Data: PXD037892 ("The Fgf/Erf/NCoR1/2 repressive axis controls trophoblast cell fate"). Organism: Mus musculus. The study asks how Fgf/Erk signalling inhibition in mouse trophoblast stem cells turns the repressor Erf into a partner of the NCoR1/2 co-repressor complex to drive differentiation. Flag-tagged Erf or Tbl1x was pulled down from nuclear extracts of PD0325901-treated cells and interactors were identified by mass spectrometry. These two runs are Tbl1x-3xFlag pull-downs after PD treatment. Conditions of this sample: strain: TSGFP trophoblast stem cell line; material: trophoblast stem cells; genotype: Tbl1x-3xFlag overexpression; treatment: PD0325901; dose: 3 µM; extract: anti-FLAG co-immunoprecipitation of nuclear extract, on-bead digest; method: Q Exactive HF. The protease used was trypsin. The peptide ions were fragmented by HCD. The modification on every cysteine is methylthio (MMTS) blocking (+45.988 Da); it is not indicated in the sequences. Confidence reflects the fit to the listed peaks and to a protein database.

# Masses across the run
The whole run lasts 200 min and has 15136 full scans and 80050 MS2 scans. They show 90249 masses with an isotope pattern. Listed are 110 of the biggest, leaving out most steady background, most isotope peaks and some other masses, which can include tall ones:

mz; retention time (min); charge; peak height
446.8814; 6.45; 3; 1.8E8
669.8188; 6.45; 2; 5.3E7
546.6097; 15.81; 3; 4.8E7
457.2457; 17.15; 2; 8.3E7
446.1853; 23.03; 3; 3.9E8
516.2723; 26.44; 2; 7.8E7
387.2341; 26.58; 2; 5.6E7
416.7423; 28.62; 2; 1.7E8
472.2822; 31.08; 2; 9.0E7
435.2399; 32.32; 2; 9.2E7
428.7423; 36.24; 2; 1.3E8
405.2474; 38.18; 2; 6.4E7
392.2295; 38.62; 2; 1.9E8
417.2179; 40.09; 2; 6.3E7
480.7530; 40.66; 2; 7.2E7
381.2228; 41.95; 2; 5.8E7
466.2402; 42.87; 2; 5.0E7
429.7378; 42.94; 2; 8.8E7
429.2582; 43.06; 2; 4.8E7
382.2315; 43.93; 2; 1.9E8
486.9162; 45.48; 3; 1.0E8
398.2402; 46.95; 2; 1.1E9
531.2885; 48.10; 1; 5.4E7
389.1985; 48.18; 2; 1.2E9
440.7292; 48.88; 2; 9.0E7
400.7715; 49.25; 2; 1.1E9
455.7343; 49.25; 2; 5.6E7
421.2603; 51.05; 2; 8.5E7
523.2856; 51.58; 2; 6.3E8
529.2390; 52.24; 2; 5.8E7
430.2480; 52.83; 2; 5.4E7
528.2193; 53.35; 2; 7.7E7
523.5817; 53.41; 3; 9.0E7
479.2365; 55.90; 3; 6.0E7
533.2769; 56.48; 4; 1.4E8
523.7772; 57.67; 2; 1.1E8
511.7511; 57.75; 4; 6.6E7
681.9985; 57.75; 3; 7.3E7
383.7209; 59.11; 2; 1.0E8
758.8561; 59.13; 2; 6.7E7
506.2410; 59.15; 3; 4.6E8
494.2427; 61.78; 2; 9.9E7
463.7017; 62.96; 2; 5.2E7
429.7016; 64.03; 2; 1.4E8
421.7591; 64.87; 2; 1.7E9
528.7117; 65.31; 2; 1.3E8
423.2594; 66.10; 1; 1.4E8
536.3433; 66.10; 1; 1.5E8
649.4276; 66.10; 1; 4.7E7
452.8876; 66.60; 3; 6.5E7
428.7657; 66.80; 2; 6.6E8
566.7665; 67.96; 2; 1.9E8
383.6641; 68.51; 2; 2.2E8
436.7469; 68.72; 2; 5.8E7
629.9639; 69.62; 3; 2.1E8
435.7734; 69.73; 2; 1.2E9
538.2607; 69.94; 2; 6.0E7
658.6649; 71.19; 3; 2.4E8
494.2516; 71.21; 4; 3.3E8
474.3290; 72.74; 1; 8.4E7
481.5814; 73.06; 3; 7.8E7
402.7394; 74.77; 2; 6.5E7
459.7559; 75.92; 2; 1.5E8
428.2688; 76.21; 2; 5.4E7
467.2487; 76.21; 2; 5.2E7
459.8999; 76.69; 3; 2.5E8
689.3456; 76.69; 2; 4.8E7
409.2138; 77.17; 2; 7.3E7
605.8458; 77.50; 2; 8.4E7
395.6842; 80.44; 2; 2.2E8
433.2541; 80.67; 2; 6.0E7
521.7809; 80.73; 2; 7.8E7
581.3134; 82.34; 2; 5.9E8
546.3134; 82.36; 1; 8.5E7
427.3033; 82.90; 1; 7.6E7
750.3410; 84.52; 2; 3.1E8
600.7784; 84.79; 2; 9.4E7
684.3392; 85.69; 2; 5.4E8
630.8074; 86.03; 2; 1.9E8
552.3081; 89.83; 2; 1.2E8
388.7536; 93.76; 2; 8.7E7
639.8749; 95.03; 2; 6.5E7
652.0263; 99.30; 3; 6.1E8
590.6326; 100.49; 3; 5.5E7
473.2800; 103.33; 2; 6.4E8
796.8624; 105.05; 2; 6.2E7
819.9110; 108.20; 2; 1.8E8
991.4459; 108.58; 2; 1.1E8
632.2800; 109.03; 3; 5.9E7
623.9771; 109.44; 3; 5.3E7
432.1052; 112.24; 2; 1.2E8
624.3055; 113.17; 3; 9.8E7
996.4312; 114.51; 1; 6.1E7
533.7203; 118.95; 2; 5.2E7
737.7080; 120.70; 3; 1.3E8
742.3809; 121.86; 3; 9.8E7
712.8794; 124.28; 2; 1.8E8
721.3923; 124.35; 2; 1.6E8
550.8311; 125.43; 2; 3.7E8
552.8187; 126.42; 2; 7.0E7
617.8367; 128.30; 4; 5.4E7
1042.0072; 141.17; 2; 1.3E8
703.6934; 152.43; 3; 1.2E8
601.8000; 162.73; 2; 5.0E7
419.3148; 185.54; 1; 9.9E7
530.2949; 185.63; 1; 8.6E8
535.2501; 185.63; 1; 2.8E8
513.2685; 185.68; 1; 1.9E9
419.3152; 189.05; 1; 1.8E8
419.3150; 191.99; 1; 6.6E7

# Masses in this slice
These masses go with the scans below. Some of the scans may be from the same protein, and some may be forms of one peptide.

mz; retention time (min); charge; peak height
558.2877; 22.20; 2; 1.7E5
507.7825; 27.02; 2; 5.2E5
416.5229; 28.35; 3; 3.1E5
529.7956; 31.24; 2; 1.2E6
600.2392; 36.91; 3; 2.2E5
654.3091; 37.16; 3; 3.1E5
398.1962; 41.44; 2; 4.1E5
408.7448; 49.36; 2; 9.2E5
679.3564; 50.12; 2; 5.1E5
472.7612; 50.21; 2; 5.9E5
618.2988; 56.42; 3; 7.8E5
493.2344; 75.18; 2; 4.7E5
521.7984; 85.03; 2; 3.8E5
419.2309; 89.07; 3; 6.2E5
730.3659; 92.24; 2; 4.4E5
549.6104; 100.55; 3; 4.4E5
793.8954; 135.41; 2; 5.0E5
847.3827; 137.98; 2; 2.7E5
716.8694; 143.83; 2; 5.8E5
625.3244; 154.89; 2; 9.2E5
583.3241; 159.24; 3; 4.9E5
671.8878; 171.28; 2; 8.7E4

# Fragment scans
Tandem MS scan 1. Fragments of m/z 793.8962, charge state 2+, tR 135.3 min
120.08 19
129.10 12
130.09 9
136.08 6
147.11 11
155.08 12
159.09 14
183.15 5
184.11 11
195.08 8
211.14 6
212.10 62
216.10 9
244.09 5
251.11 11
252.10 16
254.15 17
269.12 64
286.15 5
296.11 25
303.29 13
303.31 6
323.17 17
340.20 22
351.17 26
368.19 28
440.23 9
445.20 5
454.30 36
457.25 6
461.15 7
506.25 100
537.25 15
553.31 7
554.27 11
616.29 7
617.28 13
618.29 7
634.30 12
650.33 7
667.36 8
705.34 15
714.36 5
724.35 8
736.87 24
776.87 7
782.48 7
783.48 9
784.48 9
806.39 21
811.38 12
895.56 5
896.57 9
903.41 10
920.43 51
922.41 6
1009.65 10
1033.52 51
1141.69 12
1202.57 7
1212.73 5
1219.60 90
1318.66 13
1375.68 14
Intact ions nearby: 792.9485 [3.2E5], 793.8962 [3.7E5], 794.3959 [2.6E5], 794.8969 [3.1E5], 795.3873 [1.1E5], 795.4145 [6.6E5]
Candidate sequences: {"NPGVWLNTAQPLCK": 0.99}
Protein: Methyl-CpG-binding domain protein 3 (Mbd3, Q9Z2D8)
Ion assignments: {"y_1-H2O+": 129.10, "y_1-NH3+": 130.09, "y_1+": 147.11, "internal PG": 155.08, "immonium W": 159.09, "internal PL-CO": 183.15, "a_2+": 184.11, "b_2-NH3+": 195.08, "internal PL": 211.14, "b_2+": 212.10, "internal NT": 216.10, "b_3-H2O+": 251.11, "b_3-NH3+": 252.10, "internal PGV": 254.15, "b_3+": 269.12, "internal VW": 286.15, "y_2+": 296.11, "a_4+": 340.20, "b_4-NH3+": 351.17, "b_4+": 368.19, "internal PGVW": 440.23, "y_4+": 506.25, "b_5-NH3+": 537.25, "internal PGVWL": 553.31, "b_5+": 554.27, "y_5-NH3+": 617.28, "y_5+": 634.30, "b_6-NH3+": 650.33, "b_6+": 667.36, "y_6+": 705.34, "y_13++": 736.87, "y_7+": 806.39, "y_8-NH3+": 903.41, "y_8+": 920.43, "y_9+": 1033.52, "y_10-NH3+": 1202.57, "y_10+": 1219.60, "y_11+": 1318.66, "y_12+": 1375.68}
Likely co-fragmented peptide: ASTNAMLISAGLPPLK, charge 2, m/z 792.44; its peaks: b_5+ 445.20, y_4+ 454.30, y_8+ 782.48, y_9+ 895.56

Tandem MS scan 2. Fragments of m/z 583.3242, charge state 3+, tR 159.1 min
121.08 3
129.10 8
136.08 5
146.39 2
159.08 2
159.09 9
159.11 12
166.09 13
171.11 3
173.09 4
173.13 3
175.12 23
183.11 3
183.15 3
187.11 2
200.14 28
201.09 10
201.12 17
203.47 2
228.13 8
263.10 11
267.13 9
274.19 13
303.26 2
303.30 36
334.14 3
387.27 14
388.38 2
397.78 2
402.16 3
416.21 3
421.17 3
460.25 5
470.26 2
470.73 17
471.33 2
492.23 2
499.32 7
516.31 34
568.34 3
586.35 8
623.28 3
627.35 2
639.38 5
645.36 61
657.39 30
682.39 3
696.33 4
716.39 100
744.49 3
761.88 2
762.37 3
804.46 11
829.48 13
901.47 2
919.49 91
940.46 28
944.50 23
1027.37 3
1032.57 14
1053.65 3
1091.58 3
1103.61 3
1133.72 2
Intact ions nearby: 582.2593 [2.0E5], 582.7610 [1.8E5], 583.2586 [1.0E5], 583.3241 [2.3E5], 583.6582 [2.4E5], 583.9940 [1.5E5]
Candidate sequences: {"KLSGLSAFDIAEELVR": 0.99}
Protein: Methyl-CpG-binding domain protein 3 (Mbd3, Q9Z2D8)
Ion assignments: {"internal SA": 159.08, "internal GL": 171.11, "internal AE-CO": 173.09, "internal LS-CO": 173.13, "y_1+": 175.12, "internal LS-H2O": 183.11, "internal AE": 201.09, "internal LS": 201.12, "internal FD": 263.10, "y_2+": 274.19, "internal AFD": 334.14, "y_3+": 387.27, "internal SAFD": 421.17, "b_9++": 460.25, "a_5+": 471.33, "b_5+": 499.32, "y_4+": 516.31, "b_6-H2O+": 568.34, "b_6+": 586.35, "y_5-H2O+": 627.35, "b_7-H2O+": 639.38, "y_5+": 645.36, "b_7+": 657.39, "y_6+": 716.39, "b_8+": 804.46, "y_7+": 829.48, "b_9-H2O+": 901.47, "b_9+": 919.49, "y_8+": 944.50, "b_10+": 1032.57, "y_9+": 1091.58, "b_11+": 1103.61}

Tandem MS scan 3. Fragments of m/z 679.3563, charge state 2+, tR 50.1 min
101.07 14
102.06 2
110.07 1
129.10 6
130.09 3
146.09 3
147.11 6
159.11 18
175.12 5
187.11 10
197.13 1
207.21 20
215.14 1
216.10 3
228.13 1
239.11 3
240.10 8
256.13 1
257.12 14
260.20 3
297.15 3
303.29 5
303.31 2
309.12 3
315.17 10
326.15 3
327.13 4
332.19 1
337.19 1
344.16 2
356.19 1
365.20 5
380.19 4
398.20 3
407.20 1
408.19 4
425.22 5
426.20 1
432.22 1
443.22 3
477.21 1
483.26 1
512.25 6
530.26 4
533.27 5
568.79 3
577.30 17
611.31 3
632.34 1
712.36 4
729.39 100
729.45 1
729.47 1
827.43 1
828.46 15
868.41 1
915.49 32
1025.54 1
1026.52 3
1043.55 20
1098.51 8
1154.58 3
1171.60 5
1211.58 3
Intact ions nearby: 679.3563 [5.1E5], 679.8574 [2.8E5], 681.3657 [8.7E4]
Candidate sequences: {"SVQQSVPVTQER": 0.99}
Protein: MHC class II regulatory factor RFX1 (Rfx1, P48377)
Ion assignments: {"immonium Q": 101.07, "immonium E": 102.06, "a_2+": 159.11, "y_1+": 175.12, "b_2+": 187.11, "internal VP": 197.13, "internal QS": 216.10, "internal VQ": 228.13, "internal QQ": 257.12, "b_3-H2O+": 297.15, "b_3+": 315.17, "internal QQS-H2O": 326.15, "internal QQS": 344.16, "y_6-H2O++": 356.19, "y_6++": 365.20, "b_4-H2O+": 425.22, "b_4-NH3+": 426.20, "y_3+": 432.22, "b_4+": 443.22, "b_5-H2O+": 512.25, "b_5+": 530.26, "y_4+": 533.27, "y_10-H2O++": 577.30, "b_6-H2O+": 611.31, "y_5+": 632.34, "y_6-NH3+": 712.36, "y_6+": 729.39, "y_7+": 828.46, "y_8+": 915.49, "y_9-H2O+": 1025.54, "y_9-NH3+": 1026.52, "y_9+": 1043.55, "y_10-NH3+": 1154.58, "y_10+": 1171.60}

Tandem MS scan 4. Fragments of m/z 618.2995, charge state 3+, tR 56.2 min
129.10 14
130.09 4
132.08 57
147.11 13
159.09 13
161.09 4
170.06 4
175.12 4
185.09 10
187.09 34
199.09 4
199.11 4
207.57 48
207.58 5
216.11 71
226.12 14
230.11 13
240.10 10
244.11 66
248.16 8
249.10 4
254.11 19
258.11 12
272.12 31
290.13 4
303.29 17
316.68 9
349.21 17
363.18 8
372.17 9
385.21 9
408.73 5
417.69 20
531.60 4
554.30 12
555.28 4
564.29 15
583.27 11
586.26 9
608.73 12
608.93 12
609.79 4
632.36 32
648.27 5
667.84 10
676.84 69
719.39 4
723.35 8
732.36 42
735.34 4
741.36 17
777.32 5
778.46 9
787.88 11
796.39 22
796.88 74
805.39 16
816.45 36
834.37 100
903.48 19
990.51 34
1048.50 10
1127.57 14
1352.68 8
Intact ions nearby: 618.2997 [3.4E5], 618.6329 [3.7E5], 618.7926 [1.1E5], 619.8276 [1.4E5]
Candidate sequences: {"GWQEPQHSSPSPSVTTK": 0.99}
Protein: Tyrosine-protein phosphatase non-receptor type 13 (Ptpn13, Q64512)
Ion assignments: {"y_1-H2O+": 129.10, "y_1-NH3+": 130.09, "y_1+": 147.11, "immonium W": 159.09, "internal SP": 185.09, "a_2+": 216.11, "internal PQ": 226.12, "internal QE-CO": 230.11, "internal QE-H2O": 240.10, "b_2+": 244.11, "y_2+": 248.16, "internal SSP-H2O": 254.11, "internal QE": 258.11, "internal SSP": 272.12, "y_6++": 316.68, "y_3+": 349.21, "internal PQH": 363.18, "b_3+": 372.17, "internal PSVT": 385.21, "y_8++": 408.73, "y_11-H2O++": 555.28, "y_11++": 564.29, "y_6+": 632.36, "y_13-H2O++": 667.84, "y_13++": 676.84, "y_7+": 719.39, "y_14-H2O++": 732.36, "y_14++": 741.36, "y_15-H2O++": 796.39, "y_15-NH3++": 796.88, "y_15++": 805.39, "y_8+": 816.45, "y_9+": 903.48, "y_10+": 990.51, "y_11+": 1127.57, "y_13+": 1352.68}

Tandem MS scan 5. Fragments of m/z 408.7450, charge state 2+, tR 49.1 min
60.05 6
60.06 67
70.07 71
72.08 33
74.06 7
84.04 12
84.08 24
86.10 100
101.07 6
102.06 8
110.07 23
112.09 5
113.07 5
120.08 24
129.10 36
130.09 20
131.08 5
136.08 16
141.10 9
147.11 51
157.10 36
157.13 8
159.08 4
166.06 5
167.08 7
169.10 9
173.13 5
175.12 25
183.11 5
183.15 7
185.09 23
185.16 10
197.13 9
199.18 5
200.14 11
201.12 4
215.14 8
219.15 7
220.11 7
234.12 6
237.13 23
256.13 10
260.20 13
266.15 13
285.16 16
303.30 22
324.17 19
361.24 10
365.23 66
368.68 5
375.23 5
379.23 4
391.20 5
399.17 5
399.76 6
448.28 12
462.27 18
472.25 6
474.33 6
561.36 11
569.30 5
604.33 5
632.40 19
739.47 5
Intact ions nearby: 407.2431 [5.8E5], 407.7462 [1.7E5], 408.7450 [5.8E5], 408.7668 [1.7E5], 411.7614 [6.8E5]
Candidate sequences: {"SPALSTLK": 0.99}
Protein: Kinesin-like protein KIF14 (Kif14, L0N7N1)
Ion assignments: {"a_1+": 60.05, "immonium P": 70.07, "immonium T": 74.06, "immonium K-NH3": 84.08, "immonium L/I": 86.10, "y_1-H2O+": 129.10, "y_1-NH3+": 130.09, "internal PA-CO": 141.10, "y_1+": 147.11, "a_2+": 157.10, "b_2-H2O+": 167.08, "internal PA": 169.10, "internal LS-CO": 173.13, "internal LS-H2O": 183.11, "b_2+": 185.09, "internal TL-H2O": 197.13, "internal LS": 201.12, "internal TL": 215.14, "b_3+": 256.13, "y_2+": 260.20, "y_3+": 361.24, "y_7++": 365.23, "y_4+": 448.28, "y_5+": 561.36, "y_6+": 632.40}

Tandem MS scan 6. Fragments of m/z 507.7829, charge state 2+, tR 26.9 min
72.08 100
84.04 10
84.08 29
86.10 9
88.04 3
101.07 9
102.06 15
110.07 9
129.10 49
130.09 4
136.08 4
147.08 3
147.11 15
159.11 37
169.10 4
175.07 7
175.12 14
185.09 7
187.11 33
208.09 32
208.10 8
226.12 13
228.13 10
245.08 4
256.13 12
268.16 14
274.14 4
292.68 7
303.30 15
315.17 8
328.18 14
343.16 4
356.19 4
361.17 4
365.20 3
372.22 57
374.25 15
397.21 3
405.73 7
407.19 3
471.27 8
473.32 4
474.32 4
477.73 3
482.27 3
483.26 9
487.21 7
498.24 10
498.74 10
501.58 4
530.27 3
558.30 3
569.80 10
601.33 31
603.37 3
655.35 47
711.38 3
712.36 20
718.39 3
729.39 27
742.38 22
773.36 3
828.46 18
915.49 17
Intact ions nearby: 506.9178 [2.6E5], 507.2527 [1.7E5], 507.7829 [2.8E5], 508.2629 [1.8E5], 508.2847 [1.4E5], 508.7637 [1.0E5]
Candidate sequences: {"VSVQTQPQK": 0.99}
Protein: BRCA1-associated RING domain protein 1 (Bard1, O70445)
Ion assignments: {"immonium V": 72.08, "immonium Q-NH3": 84.04, "immonium K-NH3": 84.08, "immonium Q": 101.07, "y_1-H2O+": 129.10, "y_1-NH3+": 130.09, "y_1+": 147.11, "a_2+": 159.11, "b_2-H2O+": 169.10, "b_2+": 187.11, "internal QP": 226.12, "internal VQ": 228.13, "b_3-H2O+": 268.16, "internal SVQ": 315.17, "y_6-H2O++": 356.19, "y_6++": 365.20, "y_3+": 372.22, "y_7-H2O++": 405.73, "y_4-H2O+": 482.27, "y_4-NH3+": 483.26, "y_5+": 601.33, "y_6-H2O+": 711.38, "y_6-NH3+": 712.36, "y_6+": 729.39, "y_7+": 828.46, "y_8+": 915.49}

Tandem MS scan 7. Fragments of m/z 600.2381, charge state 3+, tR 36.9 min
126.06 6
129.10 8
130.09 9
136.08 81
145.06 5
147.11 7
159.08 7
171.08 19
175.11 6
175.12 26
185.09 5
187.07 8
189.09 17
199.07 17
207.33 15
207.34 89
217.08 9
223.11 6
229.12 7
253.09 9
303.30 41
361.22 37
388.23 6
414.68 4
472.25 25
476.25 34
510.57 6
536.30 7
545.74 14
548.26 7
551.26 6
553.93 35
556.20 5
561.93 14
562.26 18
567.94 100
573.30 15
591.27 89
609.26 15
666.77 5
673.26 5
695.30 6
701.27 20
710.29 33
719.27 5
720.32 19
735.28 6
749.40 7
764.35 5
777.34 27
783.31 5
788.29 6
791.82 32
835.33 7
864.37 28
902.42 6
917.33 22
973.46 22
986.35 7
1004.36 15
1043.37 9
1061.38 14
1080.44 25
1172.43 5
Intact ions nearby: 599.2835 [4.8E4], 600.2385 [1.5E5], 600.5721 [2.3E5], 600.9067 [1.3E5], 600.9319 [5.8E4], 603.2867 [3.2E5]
Candidate sequences: {"ESYSDHSESGEDDSVR": 0.99}
Protein: Tyrosine-protein phosphatase non-receptor type 13 (Ptpn13, Q64512)
Ion assignments: {"immonium Y": 136.08, "internal SG": 145.06, "internal GE-CO": 159.08, "y_1+": 175.12, "internal GE": 187.07, "a_2+": 189.09, "b_2-H2O+": 199.07, "b_2+": 217.08, "internal DH": 253.09, "y_3+": 361.22, "y_4+": 476.25, "y_5+": 591.27, "y_11++": 609.26, "y_12++": 666.77, "y_13++": 710.29, "b_6+": 719.27, "y_6+": 720.32, "y_7+": 777.34, "y_14-NH3++": 783.31, "b_7-H2O+": 788.29, "y_14++": 791.82, "y_15++": 835.33, "y_8+": 864.37, "b_8-H2O+": 917.33, "b_9-H2O+": 1004.36, "b_10-H2O+": 1061.38, "y_10+": 1080.44}

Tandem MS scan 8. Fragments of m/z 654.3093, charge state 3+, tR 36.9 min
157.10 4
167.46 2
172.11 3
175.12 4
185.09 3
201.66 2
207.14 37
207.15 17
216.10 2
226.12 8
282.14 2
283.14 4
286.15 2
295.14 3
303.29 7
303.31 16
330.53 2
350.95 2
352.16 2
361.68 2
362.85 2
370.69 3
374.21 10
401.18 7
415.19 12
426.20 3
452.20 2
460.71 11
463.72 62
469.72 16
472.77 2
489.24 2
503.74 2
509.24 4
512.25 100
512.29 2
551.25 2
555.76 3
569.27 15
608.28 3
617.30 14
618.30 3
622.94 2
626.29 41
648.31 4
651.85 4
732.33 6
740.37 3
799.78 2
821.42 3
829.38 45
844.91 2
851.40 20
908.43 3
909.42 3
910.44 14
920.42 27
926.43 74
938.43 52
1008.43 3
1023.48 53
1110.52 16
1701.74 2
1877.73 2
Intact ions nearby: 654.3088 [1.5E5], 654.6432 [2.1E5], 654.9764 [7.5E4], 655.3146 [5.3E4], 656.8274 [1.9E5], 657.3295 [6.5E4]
Candidate sequences: {"ERDPAGPQSPPPDQDAQR": 0.99}
Protein: Tyrosine-protein phosphatase non-receptor type 13 (Ptpn13, Q64512)
Ion assignments: {"internal SP-CO": 157.10, "y_1+": 175.12, "internal SP": 185.09, "internal QS": 216.10, "internal PQ": 226.12, "internal SPP": 282.14, "internal GPQ": 283.14, "b_2+": 286.15, "y_3+": 374.21, "b_3+": 401.18, "y_7++": 415.19, "b_8++": 426.20, "b_9-H2O++": 460.71, "y_8++": 463.72, "b_9++": 469.72, "y_4+": 489.24, "b_10-H2O++": 509.24, "y_9++": 512.25, "b_5-H2O+": 551.25, "y_10++": 555.76, "b_5+": 569.27, "b_6-H2O+": 608.28, "y_5+": 617.30, "b_6+": 626.29, "parent-H2O+++": 648.31, "y_6+": 732.33, "y_7+": 829.38, "b_8+": 851.40, "y_8-H2O+": 908.43, "a_9+": 910.44, "b_9-H2O+": 920.42, "y_8+": 926.43, "b_9+": 938.43, "y_9+": 1023.48, "y_10+": 1110.52}

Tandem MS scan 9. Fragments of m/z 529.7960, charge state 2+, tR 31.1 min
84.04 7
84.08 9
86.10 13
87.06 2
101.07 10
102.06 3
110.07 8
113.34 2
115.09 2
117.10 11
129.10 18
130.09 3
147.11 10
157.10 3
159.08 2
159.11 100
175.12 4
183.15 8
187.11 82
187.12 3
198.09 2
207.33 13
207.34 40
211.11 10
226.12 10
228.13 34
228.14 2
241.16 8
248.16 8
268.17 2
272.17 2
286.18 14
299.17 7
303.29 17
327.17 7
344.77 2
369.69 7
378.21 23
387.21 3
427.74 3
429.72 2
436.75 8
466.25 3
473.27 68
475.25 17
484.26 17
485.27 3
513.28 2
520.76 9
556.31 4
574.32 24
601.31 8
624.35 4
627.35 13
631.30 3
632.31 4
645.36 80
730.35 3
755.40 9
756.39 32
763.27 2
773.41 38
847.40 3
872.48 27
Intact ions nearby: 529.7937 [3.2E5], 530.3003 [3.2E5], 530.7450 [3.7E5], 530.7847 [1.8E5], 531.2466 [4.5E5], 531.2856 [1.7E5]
Candidate sequences: {"SVVQATPQTK": 0.99}
Protein: MHC class II regulatory factor RFX1 (Rfx1, P48377)
Ion assignments: {"immonium Q-NH3": 84.04, "immonium K-NH3": 84.08, "immonium Q": 101.07, "y_1-H2O+": 129.10, "y_1-NH3+": 130.09, "y_1+": 147.11, "a_2+": 159.11, "b_2+": 187.11, "internal PQ": 226.12, "internal VQ": 228.13, "y_2+": 248.16, "b_3-H2O+": 268.17, "b_3+": 286.18, "internal VQA": 299.17, "internal TPQ": 327.17, "y_7-H2O++": 378.21, "y_7++": 387.21, "y_8-H2O++": 427.74, "y_8++": 436.75, "y_4+": 473.27, "b_5+": 485.27, "y_5-H2O+": 556.31, "y_5+": 574.32, "y_6-H2O+": 627.35, "y_6+": 645.36, "y_7-H2O+": 755.40, "y_7-NH3+": 756.39, "y_7+": 773.41, "y_8+": 872.48}

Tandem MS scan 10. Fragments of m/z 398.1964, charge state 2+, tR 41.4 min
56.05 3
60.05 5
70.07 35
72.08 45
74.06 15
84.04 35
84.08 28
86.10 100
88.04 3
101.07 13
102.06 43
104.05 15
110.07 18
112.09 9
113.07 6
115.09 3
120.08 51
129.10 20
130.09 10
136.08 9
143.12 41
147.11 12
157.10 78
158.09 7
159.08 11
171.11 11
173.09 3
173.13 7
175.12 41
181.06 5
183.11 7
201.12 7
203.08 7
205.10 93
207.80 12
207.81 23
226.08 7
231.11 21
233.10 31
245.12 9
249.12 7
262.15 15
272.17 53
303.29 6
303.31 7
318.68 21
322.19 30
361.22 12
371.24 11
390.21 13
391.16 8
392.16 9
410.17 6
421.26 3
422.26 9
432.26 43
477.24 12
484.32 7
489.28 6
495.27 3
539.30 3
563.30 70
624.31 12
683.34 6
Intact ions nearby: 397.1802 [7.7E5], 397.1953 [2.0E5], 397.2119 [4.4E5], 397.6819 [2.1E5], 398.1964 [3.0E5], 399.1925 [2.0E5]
Candidate sequences: {"TMMAVSR": 0.99}
Protein: Nuclear nucleic acid-binding protein C1D (C1d, O35473)
Ion assignments: {"immonium S": 60.05, "immonium V": 72.08, "a_1+": 74.06, "immonium M": 104.05, "immonium R-NH3": 112.09, "y_1-NH3+": 158.09, "y_1+": 175.12, "a_2+": 205.10, "b_2+": 233.10, "y_2-NH3+": 245.12, "y_2+": 262.15, "y_3+": 361.22, "y_4+": 432.26, "y_5+": 563.30}

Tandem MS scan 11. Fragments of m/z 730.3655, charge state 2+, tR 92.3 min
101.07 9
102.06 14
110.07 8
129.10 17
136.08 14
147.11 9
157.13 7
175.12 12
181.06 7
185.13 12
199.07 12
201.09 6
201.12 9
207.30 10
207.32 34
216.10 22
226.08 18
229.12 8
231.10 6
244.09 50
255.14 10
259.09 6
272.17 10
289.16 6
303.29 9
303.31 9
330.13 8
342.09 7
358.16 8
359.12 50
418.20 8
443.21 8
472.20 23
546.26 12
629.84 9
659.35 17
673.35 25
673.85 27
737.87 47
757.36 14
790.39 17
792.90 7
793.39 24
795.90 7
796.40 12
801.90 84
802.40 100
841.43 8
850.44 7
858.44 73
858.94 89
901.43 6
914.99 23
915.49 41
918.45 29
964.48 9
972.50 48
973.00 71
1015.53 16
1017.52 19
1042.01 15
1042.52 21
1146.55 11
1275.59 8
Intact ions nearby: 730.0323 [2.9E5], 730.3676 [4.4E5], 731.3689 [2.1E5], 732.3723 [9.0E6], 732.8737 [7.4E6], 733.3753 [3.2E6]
Candidate sequences: {"IAEEVQMLQENR": 0.90}
Protein: Kinesin-like protein KIF14 (Kif14, L0N7N1)
Ion assignments: {"immonium Q": 101.07, "immonium E": 102.06, "a_2+": 157.13, "y_1+": 175.12, "b_2+": 185.13, "y_2+": 289.16, "y_3+": 418.20, "b_4+": 443.21, "y_4+": 546.26, "y_5+": 659.35, "y_6+": 790.39, "y_7-NH3+": 901.43, "y_7+": 918.45, "y_8+": 1017.52, "b_9+": 1042.52, "y_9+": 1146.55, "y_10+": 1275.59}

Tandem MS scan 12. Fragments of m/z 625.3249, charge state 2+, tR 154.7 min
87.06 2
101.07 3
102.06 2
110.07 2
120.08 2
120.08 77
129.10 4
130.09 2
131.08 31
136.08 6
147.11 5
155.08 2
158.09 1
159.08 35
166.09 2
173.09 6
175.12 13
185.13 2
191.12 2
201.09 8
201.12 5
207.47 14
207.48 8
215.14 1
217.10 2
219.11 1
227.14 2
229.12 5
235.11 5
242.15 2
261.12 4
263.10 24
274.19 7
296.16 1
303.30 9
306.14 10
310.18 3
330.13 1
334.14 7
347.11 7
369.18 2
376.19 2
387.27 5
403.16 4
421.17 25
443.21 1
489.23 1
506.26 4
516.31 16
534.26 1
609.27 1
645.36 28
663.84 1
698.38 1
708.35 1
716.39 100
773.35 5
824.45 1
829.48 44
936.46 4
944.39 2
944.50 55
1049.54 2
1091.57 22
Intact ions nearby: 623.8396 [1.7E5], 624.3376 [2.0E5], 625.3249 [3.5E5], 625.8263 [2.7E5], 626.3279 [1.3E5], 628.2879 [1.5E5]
Against scan 2, this peptide measures about 498.32 Da lighter. Recurring here: that scan's y_2+, y_3+, y_4+, y_5+, y_6+, y_7+, y_8+ and y_9+. Shifted by that mass: scan 2's b_7+ to 159.08 (b_2+ here), b_8+ to 306.14 (b_3+ here), b_9+ to 421.17 (b_4+ here), b_10+ to 534.26 (b_5+ here).
Candidate sequences: {"SAFDIAEELVR": 0.99}
Protein: Methyl-CpG-binding domain protein 3 (Mbd3, Q9Z2D8)
Ion assignments: {"immonium E": 102.06, "immonium F": 120.08, "a_2+": 131.08, "y_1-NH3+": 158.09, "b_2+": 159.08, "internal AE-CO": 173.09, "y_1+": 175.12, "internal IA": 185.13, "internal AF-CO": 191.12, "internal AE": 201.09, "internal DI-CO": 201.12, "internal AF": 219.11, "internal DI": 229.12, "internal FD-CO": 235.11, "internal FD": 263.10, "y_2+": 274.19, "b_3+": 306.14, "internal AEE": 330.13, "internal AFD": 334.14, "internal FDI": 376.19, "y_3+": 387.27, "b_4-H2O+": 403.16, "b_4+": 421.17, "internal IAEE": 443.21, "a_5+": 506.26, "y_4+": 516.31, "b_5+": 534.26, "y_5+": 645.36, "y_6-H2O+": 698.38, "y_6+": 716.39, "y_7+": 829.48, "y_8+": 944.50, "y_9+": 1091.57}

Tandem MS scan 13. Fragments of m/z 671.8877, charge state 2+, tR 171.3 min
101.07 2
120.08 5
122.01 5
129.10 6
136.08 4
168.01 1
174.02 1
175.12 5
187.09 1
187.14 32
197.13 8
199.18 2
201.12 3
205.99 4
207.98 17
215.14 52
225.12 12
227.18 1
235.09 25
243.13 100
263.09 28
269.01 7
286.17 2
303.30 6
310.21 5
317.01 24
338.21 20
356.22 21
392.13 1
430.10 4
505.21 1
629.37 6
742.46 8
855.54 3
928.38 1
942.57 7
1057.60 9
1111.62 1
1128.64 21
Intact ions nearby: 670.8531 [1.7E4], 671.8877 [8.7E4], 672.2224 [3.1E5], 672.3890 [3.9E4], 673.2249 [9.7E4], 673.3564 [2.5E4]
Candidate sequences: {"TIADSLINNLLR": 0.99}
Protein: Kinesin-like protein KIF14 (Kif14, L0N7N1)
Ion assignments: {"y_1+": 175.12, "a_2+": 187.14, "b_2-H2O+": 197.13, "b_2+": 215.14, "b_3+": 286.17, "y_5+": 629.37, "y_6+": 742.46, "y_7+": 855.54, "y_8+": 942.57, "y_9+": 1057.60, "y_10-NH3+": 1111.62, "y_10+": 1128.64}

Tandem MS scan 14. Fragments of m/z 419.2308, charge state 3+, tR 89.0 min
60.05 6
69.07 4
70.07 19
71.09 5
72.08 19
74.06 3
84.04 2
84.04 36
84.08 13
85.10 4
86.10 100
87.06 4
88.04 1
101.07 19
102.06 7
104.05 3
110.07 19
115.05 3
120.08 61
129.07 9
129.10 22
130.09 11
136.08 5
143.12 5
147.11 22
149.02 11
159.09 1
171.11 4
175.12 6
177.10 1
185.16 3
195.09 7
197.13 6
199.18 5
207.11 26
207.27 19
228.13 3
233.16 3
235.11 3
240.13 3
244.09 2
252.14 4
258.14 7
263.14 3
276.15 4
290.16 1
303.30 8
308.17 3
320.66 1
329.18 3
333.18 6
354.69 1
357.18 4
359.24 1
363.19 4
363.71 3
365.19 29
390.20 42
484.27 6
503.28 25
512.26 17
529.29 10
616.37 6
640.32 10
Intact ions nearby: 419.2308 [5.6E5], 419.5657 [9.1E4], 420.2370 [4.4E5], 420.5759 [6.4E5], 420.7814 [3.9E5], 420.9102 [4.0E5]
Candidate sequences: {"HGLGFQIIGGEK": 0.99}
Protein: Tyrosine-protein phosphatase non-receptor type 13 (Ptpn13, Q64512)
Ion assignments: {"y_1++": 74.06, "immonium E-H2O": 84.04, "immonium K-NH3": 84.08, "immonium L/I": 86.10, "internal GG-CO": 87.06, "immonium Q": 101.07, "immonium E": 102.06, "immonium H": 110.07, "internal GG": 115.05, "immonium F": 120.08, "y_1-H2O+": 129.10, "y_1-NH3+": 130.09, "internal GL-CO": 143.12, "y_1+": 147.11, "internal GL": 171.11, "b_2+": 195.09, "internal GLG": 228.13, "internal GGE": 244.09, "y_5++": 252.14, "y_2-H2O+": 258.14, "y_2+": 276.15, "b_3-H2O+": 290.16, "b_3+": 308.17, "b_6++": 320.66, "y_3+": 333.18, "internal IGGE": 357.18, "y_7-H2O++": 363.71, "b_4+": 365.19, "y_4+": 390.20, "a_5+": 484.27, "y_5+": 503.28, "b_5+": 512.26, "y_6+": 616.37, "b_6+": 640.32}

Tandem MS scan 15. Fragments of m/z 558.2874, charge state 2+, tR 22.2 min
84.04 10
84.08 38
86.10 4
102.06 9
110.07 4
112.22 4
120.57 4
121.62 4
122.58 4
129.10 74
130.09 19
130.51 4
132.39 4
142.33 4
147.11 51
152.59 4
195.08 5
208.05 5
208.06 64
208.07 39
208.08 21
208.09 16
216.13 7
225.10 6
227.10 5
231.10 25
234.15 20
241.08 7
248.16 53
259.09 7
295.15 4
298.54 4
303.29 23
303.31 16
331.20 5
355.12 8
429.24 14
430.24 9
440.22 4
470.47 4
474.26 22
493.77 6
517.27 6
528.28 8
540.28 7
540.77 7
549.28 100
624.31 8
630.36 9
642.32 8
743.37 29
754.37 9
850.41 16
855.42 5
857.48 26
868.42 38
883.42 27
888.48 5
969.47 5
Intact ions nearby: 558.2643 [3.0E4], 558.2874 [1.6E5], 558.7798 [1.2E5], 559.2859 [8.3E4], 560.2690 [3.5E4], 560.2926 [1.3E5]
Candidate sequences: {"EENLRPETK": 0.99}
Protein: BRCA1-associated RING domain protein 1 (Bard1, O70445)
Ion assignments: {"immonium E-H2O": 84.04, "immonium K-NH3": 84.08, "immonium L/I": 86.10, "a_1+": 102.06, "y_1-H2O+": 129.10, "y_1-NH3+": 130.09, "y_1+": 147.11, "internal PE": 227.10, "a_2+": 231.10, "b_2-H2O+": 241.08, "y_2+": 248.16, "b_2+": 259.09, "b_3-H2O+": 355.12, "y_7++": 429.24, "y_4+": 474.26, "y_8++": 493.77, "parent-H2O++": 549.28, "b_5-H2O+": 624.31, "y_5+": 630.36, "b_5+": 642.32, "b_7-H2O+": 850.41, "y_7+": 857.48, "b_7+": 868.42, "b_8+": 969.47}

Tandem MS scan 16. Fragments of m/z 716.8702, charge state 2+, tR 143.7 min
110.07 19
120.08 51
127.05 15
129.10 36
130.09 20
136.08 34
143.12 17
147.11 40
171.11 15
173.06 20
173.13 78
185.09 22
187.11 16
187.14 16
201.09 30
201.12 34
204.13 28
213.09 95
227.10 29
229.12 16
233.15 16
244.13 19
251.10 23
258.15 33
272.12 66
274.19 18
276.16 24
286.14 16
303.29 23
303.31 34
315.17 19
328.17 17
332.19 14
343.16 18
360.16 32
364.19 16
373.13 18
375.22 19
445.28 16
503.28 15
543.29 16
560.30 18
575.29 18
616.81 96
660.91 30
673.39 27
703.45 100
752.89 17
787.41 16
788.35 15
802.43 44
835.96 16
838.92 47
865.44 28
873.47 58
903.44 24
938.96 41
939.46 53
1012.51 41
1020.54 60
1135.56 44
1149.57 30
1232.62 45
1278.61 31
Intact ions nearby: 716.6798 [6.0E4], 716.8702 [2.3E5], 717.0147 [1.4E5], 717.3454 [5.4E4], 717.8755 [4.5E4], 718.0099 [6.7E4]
Candidate sequences: {"SLPDFAELDLQGK": 0.99}
Protein: MHC class II regulatory factor RFX1 (Rfx1, P48377)
Ion assignments: {"immonium F": 120.08, "y_1-H2O+": 129.10, "y_1-NH3+": 130.09, "y_1+": 147.11, "a_2+": 173.13, "y_2-NH3+": 187.11, "b_2+": 201.12, "y_2+": 204.13, "y_3-NH3+": 315.17, "y_3+": 332.19, "internal PDF": 360.16, "y_4+": 445.28, "y_5+": 560.30, "y_11++": 616.81, "y_6+": 673.39, "y_7+": 802.43, "y_8+": 873.47, "y_9+": 1020.54, "y_10+": 1135.56, "y_11+": 1232.62}
Likely co-fragmented peptide: GDVAEGDLIEHFSQFGAVEK, charge 3, m/z 716.68; its peaks: b_2+ 173.06, b_3+ 272.12, y_2+ 276.16, b_4+ 343.16, y_3+ 375.22, y_5+ 503.28, y_8+ 865.44, y_9+ 1012.51, y_10+ 1149.57, y_11+ 1278.61

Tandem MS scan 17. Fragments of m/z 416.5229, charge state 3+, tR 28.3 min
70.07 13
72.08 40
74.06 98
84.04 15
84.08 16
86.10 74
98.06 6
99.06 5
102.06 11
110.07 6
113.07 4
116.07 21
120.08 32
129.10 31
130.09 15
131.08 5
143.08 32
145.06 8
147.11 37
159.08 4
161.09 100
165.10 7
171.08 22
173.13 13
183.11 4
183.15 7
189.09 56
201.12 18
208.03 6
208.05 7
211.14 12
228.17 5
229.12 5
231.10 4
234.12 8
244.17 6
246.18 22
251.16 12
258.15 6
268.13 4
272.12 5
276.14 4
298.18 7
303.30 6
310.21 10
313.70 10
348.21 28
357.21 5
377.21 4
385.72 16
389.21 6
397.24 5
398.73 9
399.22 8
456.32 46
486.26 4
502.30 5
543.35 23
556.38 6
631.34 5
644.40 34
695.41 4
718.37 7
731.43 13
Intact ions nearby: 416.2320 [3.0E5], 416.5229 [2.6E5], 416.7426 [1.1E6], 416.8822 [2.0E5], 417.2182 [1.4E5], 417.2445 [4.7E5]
Candidate sequences: {"VENFSEEHEK": 0.60}
Protein: Wings apart-like protein homolog (Wapl, Q65Z40), if the peptide is right
Ion assignments: {"immonium V": 72.08, "y_1++": 74.06, "immonium E-H2O": 84.04, "immonium K-NH3": 84.08, "immonium E": 102.06, "immonium H": 110.07, "immonium F": 120.08, "y_1-H2O+": 129.10, "y_1-NH3+": 130.09, "y_1+": 147.11, "a_2+": 201.12, "b_2+": 229.12, "y_2-H2O+": 258.15}
Likely co-fragmented peptide: TSTSPIVK, charge 2, m/z 416.74; its peaks: b_2+ 189.09, y_2+ 246.18, y_4+ 456.32, y_5+ 543.35, y_6+ 644.40, y_7+ 731.43

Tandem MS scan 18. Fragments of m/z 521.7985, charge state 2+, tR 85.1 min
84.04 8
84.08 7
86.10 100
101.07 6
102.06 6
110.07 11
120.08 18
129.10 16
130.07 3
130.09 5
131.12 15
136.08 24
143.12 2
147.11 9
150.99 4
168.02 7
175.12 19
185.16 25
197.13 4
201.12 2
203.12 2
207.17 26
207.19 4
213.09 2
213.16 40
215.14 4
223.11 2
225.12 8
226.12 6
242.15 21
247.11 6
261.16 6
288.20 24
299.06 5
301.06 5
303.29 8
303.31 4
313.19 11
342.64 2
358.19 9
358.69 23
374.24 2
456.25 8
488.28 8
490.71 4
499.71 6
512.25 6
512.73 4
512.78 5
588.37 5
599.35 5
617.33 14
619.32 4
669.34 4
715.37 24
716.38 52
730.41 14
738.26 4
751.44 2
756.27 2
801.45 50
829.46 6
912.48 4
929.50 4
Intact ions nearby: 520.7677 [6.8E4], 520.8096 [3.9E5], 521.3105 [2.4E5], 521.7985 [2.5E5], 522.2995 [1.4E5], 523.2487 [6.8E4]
Candidate sequences: {"IQALEAELR": 0.99}
Protein: Kinesin-like protein KIF14 (Kif14, L0N7N1)
Ion assignments: {"immonium E-H2O": 84.04, "immonium L/I": 86.10, "immonium Q": 101.07, "immonium E": 102.06, "y_1+": 175.12, "b_2-NH3+": 225.12, "b_2+": 242.15, "y_2+": 288.20, "b_3+": 313.19, "y_8-H2O++": 456.25, "y_4+": 488.28, "y_5+": 617.33, "y_6+": 730.41, "y_7+": 801.45, "y_8-NH3+": 912.48, "y_8+": 929.50}

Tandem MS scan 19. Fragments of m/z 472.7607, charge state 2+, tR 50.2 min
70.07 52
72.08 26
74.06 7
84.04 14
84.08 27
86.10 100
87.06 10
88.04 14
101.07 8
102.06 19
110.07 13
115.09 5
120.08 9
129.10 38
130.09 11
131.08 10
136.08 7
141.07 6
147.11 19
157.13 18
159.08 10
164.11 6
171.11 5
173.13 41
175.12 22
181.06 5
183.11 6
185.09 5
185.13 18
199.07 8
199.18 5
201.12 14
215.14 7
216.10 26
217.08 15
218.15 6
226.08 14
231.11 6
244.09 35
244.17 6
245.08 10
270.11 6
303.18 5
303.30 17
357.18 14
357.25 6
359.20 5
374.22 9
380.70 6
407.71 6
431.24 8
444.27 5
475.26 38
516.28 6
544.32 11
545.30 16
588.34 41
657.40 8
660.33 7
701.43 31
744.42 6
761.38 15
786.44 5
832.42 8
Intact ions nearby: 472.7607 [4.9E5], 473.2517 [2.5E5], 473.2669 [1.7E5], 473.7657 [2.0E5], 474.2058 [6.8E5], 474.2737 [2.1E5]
Candidate sequences: {"NELLTAQR": 0.99}
Protein: Kinesin-like protein KIF14 (Kif14, L0N7N1)
Ion assignments: {"immonium T": 74.06, "immonium E-H2O": 84.04, "immonium L/I": 86.10, "a_1+": 87.06, "immonium Q": 101.07, "immonium E": 102.06, "y_1+": 175.12, "a_2+": 216.10, "b_2-H2O+": 226.08, "b_2+": 244.09, "y_2+": 303.18, "b_3+": 357.18, "y_3+": 374.22, "y_4+": 475.26, "y_5+": 588.34, "y_6+": 701.43}
Likely co-fragmented peptide: IATDGIEAR, charge 2, m/z 473.25; its peaks: b_2+ 185.13, y_5+ 545.30, y_6+ 660.33, y_7+ 761.38, y_8+ 832.42

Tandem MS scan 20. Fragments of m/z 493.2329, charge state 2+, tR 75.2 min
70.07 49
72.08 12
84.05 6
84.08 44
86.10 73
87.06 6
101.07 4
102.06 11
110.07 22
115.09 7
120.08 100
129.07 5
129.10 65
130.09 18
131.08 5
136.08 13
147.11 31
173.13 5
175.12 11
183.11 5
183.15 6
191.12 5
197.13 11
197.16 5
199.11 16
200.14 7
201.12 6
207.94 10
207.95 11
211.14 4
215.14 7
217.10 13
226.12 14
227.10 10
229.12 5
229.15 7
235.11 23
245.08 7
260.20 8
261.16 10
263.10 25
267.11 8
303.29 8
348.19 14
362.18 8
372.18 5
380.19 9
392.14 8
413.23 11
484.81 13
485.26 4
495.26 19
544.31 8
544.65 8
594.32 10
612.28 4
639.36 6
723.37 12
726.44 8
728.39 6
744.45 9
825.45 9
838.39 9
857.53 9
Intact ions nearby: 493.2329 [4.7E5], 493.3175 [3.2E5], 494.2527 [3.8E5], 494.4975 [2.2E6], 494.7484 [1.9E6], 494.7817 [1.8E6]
Candidate sequences: {"FDEVFSNK": 0.99}
Protein: Wings apart-like protein homolog (Wapl, Q65Z40)
Ion assignments: {"immonium V": 72.08, "immonium E-H2O": 84.05, "immonium K-NH3": 84.08, "immonium N": 87.06, "immonium E": 102.06, "immonium F": 120.08, "y_1-H2O+": 129.10, "y_1-NH3+": 130.09, "y_1+": 147.11, "a_2+": 235.11, "y_2+": 261.16, "b_2+": 263.10, "y_3+": 348.19, "b_3+": 392.14, "y_4+": 495.26, "y_5+": 594.32, "y_6+": 723.37, "y_7+": 838.39}

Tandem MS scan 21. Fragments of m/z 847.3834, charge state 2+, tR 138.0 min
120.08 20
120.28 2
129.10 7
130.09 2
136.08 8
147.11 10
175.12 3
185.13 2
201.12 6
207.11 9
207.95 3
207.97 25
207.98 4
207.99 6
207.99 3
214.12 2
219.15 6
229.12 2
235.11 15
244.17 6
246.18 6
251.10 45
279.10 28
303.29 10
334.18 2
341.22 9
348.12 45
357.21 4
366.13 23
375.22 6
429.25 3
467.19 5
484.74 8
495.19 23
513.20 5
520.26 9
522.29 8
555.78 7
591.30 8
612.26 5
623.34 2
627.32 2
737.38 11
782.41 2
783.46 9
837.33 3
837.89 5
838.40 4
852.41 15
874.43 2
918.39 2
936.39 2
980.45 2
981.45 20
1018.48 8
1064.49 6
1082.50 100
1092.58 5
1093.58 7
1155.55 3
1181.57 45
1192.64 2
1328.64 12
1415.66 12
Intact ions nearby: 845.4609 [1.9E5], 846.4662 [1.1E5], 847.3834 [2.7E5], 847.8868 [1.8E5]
Candidate sequences: {"DYSFVTEDNTFEVK": 0.99}
Protein: Tyrosine-protein phosphatase non-receptor type 13 (Ptpn13, Q64512)
Ion assignments: {"immonium F": 120.08, "y_1-H2O+": 129.10, "y_1-NH3+": 130.09, "immonium Y": 136.08, "y_1+": 147.11, "internal VT": 201.12, "internal SF-CO": 207.11, "internal EV": 229.12, "internal SF": 235.11, "y_2+": 246.18, "a_2+": 251.10, "b_2+": 279.10, "internal SFV": 334.18, "b_3-H2O+": 348.12, "y_3-H2O+": 357.21, "b_3+": 366.13, "y_3+": 375.22, "b_4-H2O+": 495.19, "b_4+": 513.20, "y_4+": 522.29, "b_5+": 612.26, "y_5+": 623.34, "y_6+": 737.38, "y_7+": 852.41, "y_8+": 981.45, "y_9-H2O+": 1064.49, "y_9+": 1082.50, "y_10+": 1181.57, "y_11+": 1328.64, "y_12+": 1415.66}

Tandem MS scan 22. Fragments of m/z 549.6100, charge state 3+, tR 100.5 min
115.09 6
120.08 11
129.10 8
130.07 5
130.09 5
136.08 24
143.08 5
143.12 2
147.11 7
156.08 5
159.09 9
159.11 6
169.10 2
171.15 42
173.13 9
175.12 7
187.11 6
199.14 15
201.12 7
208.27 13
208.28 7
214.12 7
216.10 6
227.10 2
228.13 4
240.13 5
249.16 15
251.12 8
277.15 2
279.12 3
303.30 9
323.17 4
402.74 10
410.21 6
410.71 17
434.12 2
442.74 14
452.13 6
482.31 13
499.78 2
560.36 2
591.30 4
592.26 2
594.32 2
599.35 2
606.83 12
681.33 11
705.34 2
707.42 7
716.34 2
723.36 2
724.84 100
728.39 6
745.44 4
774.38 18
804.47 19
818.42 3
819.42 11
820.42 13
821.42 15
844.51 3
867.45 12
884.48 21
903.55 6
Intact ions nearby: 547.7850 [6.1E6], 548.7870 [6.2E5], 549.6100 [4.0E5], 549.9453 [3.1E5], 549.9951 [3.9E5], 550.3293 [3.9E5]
Candidate sequences: {"VVSCSQIPVMERPR": 0.90}
Protein: BRCA1-associated RING domain protein 1 (Bard1, O70445)
Ion assignments: {"internal VS-CO": 159.11, "internal VS-H2O": 169.10, "a_2+": 171.15, "y_1+": 175.12, "internal VS": 187.11, "b_2+": 199.14, "internal SQ": 216.10, "y_7++": 442.74, "internal SCSQ": 452.13, "y_10++": 606.83, "y_11++": 681.33, "y_12-NH3++": 716.34, "y_12++": 724.84, "y_13++": 774.38, "y_7-NH3+": 867.45, "y_7+": 884.48}

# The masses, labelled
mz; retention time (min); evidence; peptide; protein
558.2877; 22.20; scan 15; EENLRPETK; Bard1
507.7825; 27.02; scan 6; VSVQTQPQK; Bard1
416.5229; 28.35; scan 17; VENFSEEHEK (uncertain); Wapl, if the peptide is right
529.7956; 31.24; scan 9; SVVQATPQTK; Rfx1
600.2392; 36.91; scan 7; ESYSDHSESGEDDSVR; Ptpn13
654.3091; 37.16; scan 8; ERDPAGPQSPPPDQDAQR; Ptpn13
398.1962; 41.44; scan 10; TMMAVSR; C1d
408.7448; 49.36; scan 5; SPALSTLK; Kif14
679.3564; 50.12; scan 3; SVQQSVPVTQER; Rfx1
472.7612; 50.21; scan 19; NELLTAQR; Kif14
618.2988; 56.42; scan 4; GWQEPQHSSPSPSVTTK; Ptpn13
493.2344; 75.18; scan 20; FDEVFSNK; Wapl
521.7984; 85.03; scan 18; IQALEAELR; Kif14
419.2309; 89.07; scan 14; HGLGFQIIGGEK; Ptpn13
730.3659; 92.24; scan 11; IAEEVQMLQENR; Kif14
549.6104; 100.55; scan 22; VVSCSQIPVMERPR; Bard1
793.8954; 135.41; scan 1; NPGVWLNTAQPLCK; Mbd3
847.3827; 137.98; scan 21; DYSFVTEDNTFEVK; Ptpn13
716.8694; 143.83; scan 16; SLPDFAELDLQGK; Rfx1
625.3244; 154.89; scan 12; SAFDIAEELVR; Mbd3
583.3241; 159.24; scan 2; KLSGLSAFDIAEELVR; Mbd3
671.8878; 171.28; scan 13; TIADSLINNLLR; Kif14

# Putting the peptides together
- Scans 1, 2 and 12: 3 peptides of Methyl-CpG-binding domain protein 3 (Mbd3, Q9Z2D8). These scans cover residues 142-157 and 203-216 of its 285 residues.
- Scans 3, 9 and 16: 3 peptides of MHC class II regulatory factor RFX1 (Rfx1, P48377). These scans cover residues 228-249 and 566-578 of its 963 residues.
- Scans 4, 7, 8, 14 and 21: 5 peptides of Tyrosine-protein phosphatase non-receptor type 13 (Ptpn13, Q64512). These scans cover residues 1093-1104, 1263-1279, 1448-1465, 1480-1493 and 1641-1656 of its 2453 residues.
- Scans 5, 11, 13, 18 and 19: 5 peptides of Kinesin-like protein KIF14 (Kif14, L0N7N1). These scans cover residues 333-340, 965-972, 1016-1024, 1097-1108 and 1296-1307 of its 1674 residues.
- Scans 6, 15 and 22: 3 peptides of BRCA1-associated RING domain protein 1 (Bard1, O70445). These scans cover residues 153-161, 210-218 and 233-246 of its 765 residues.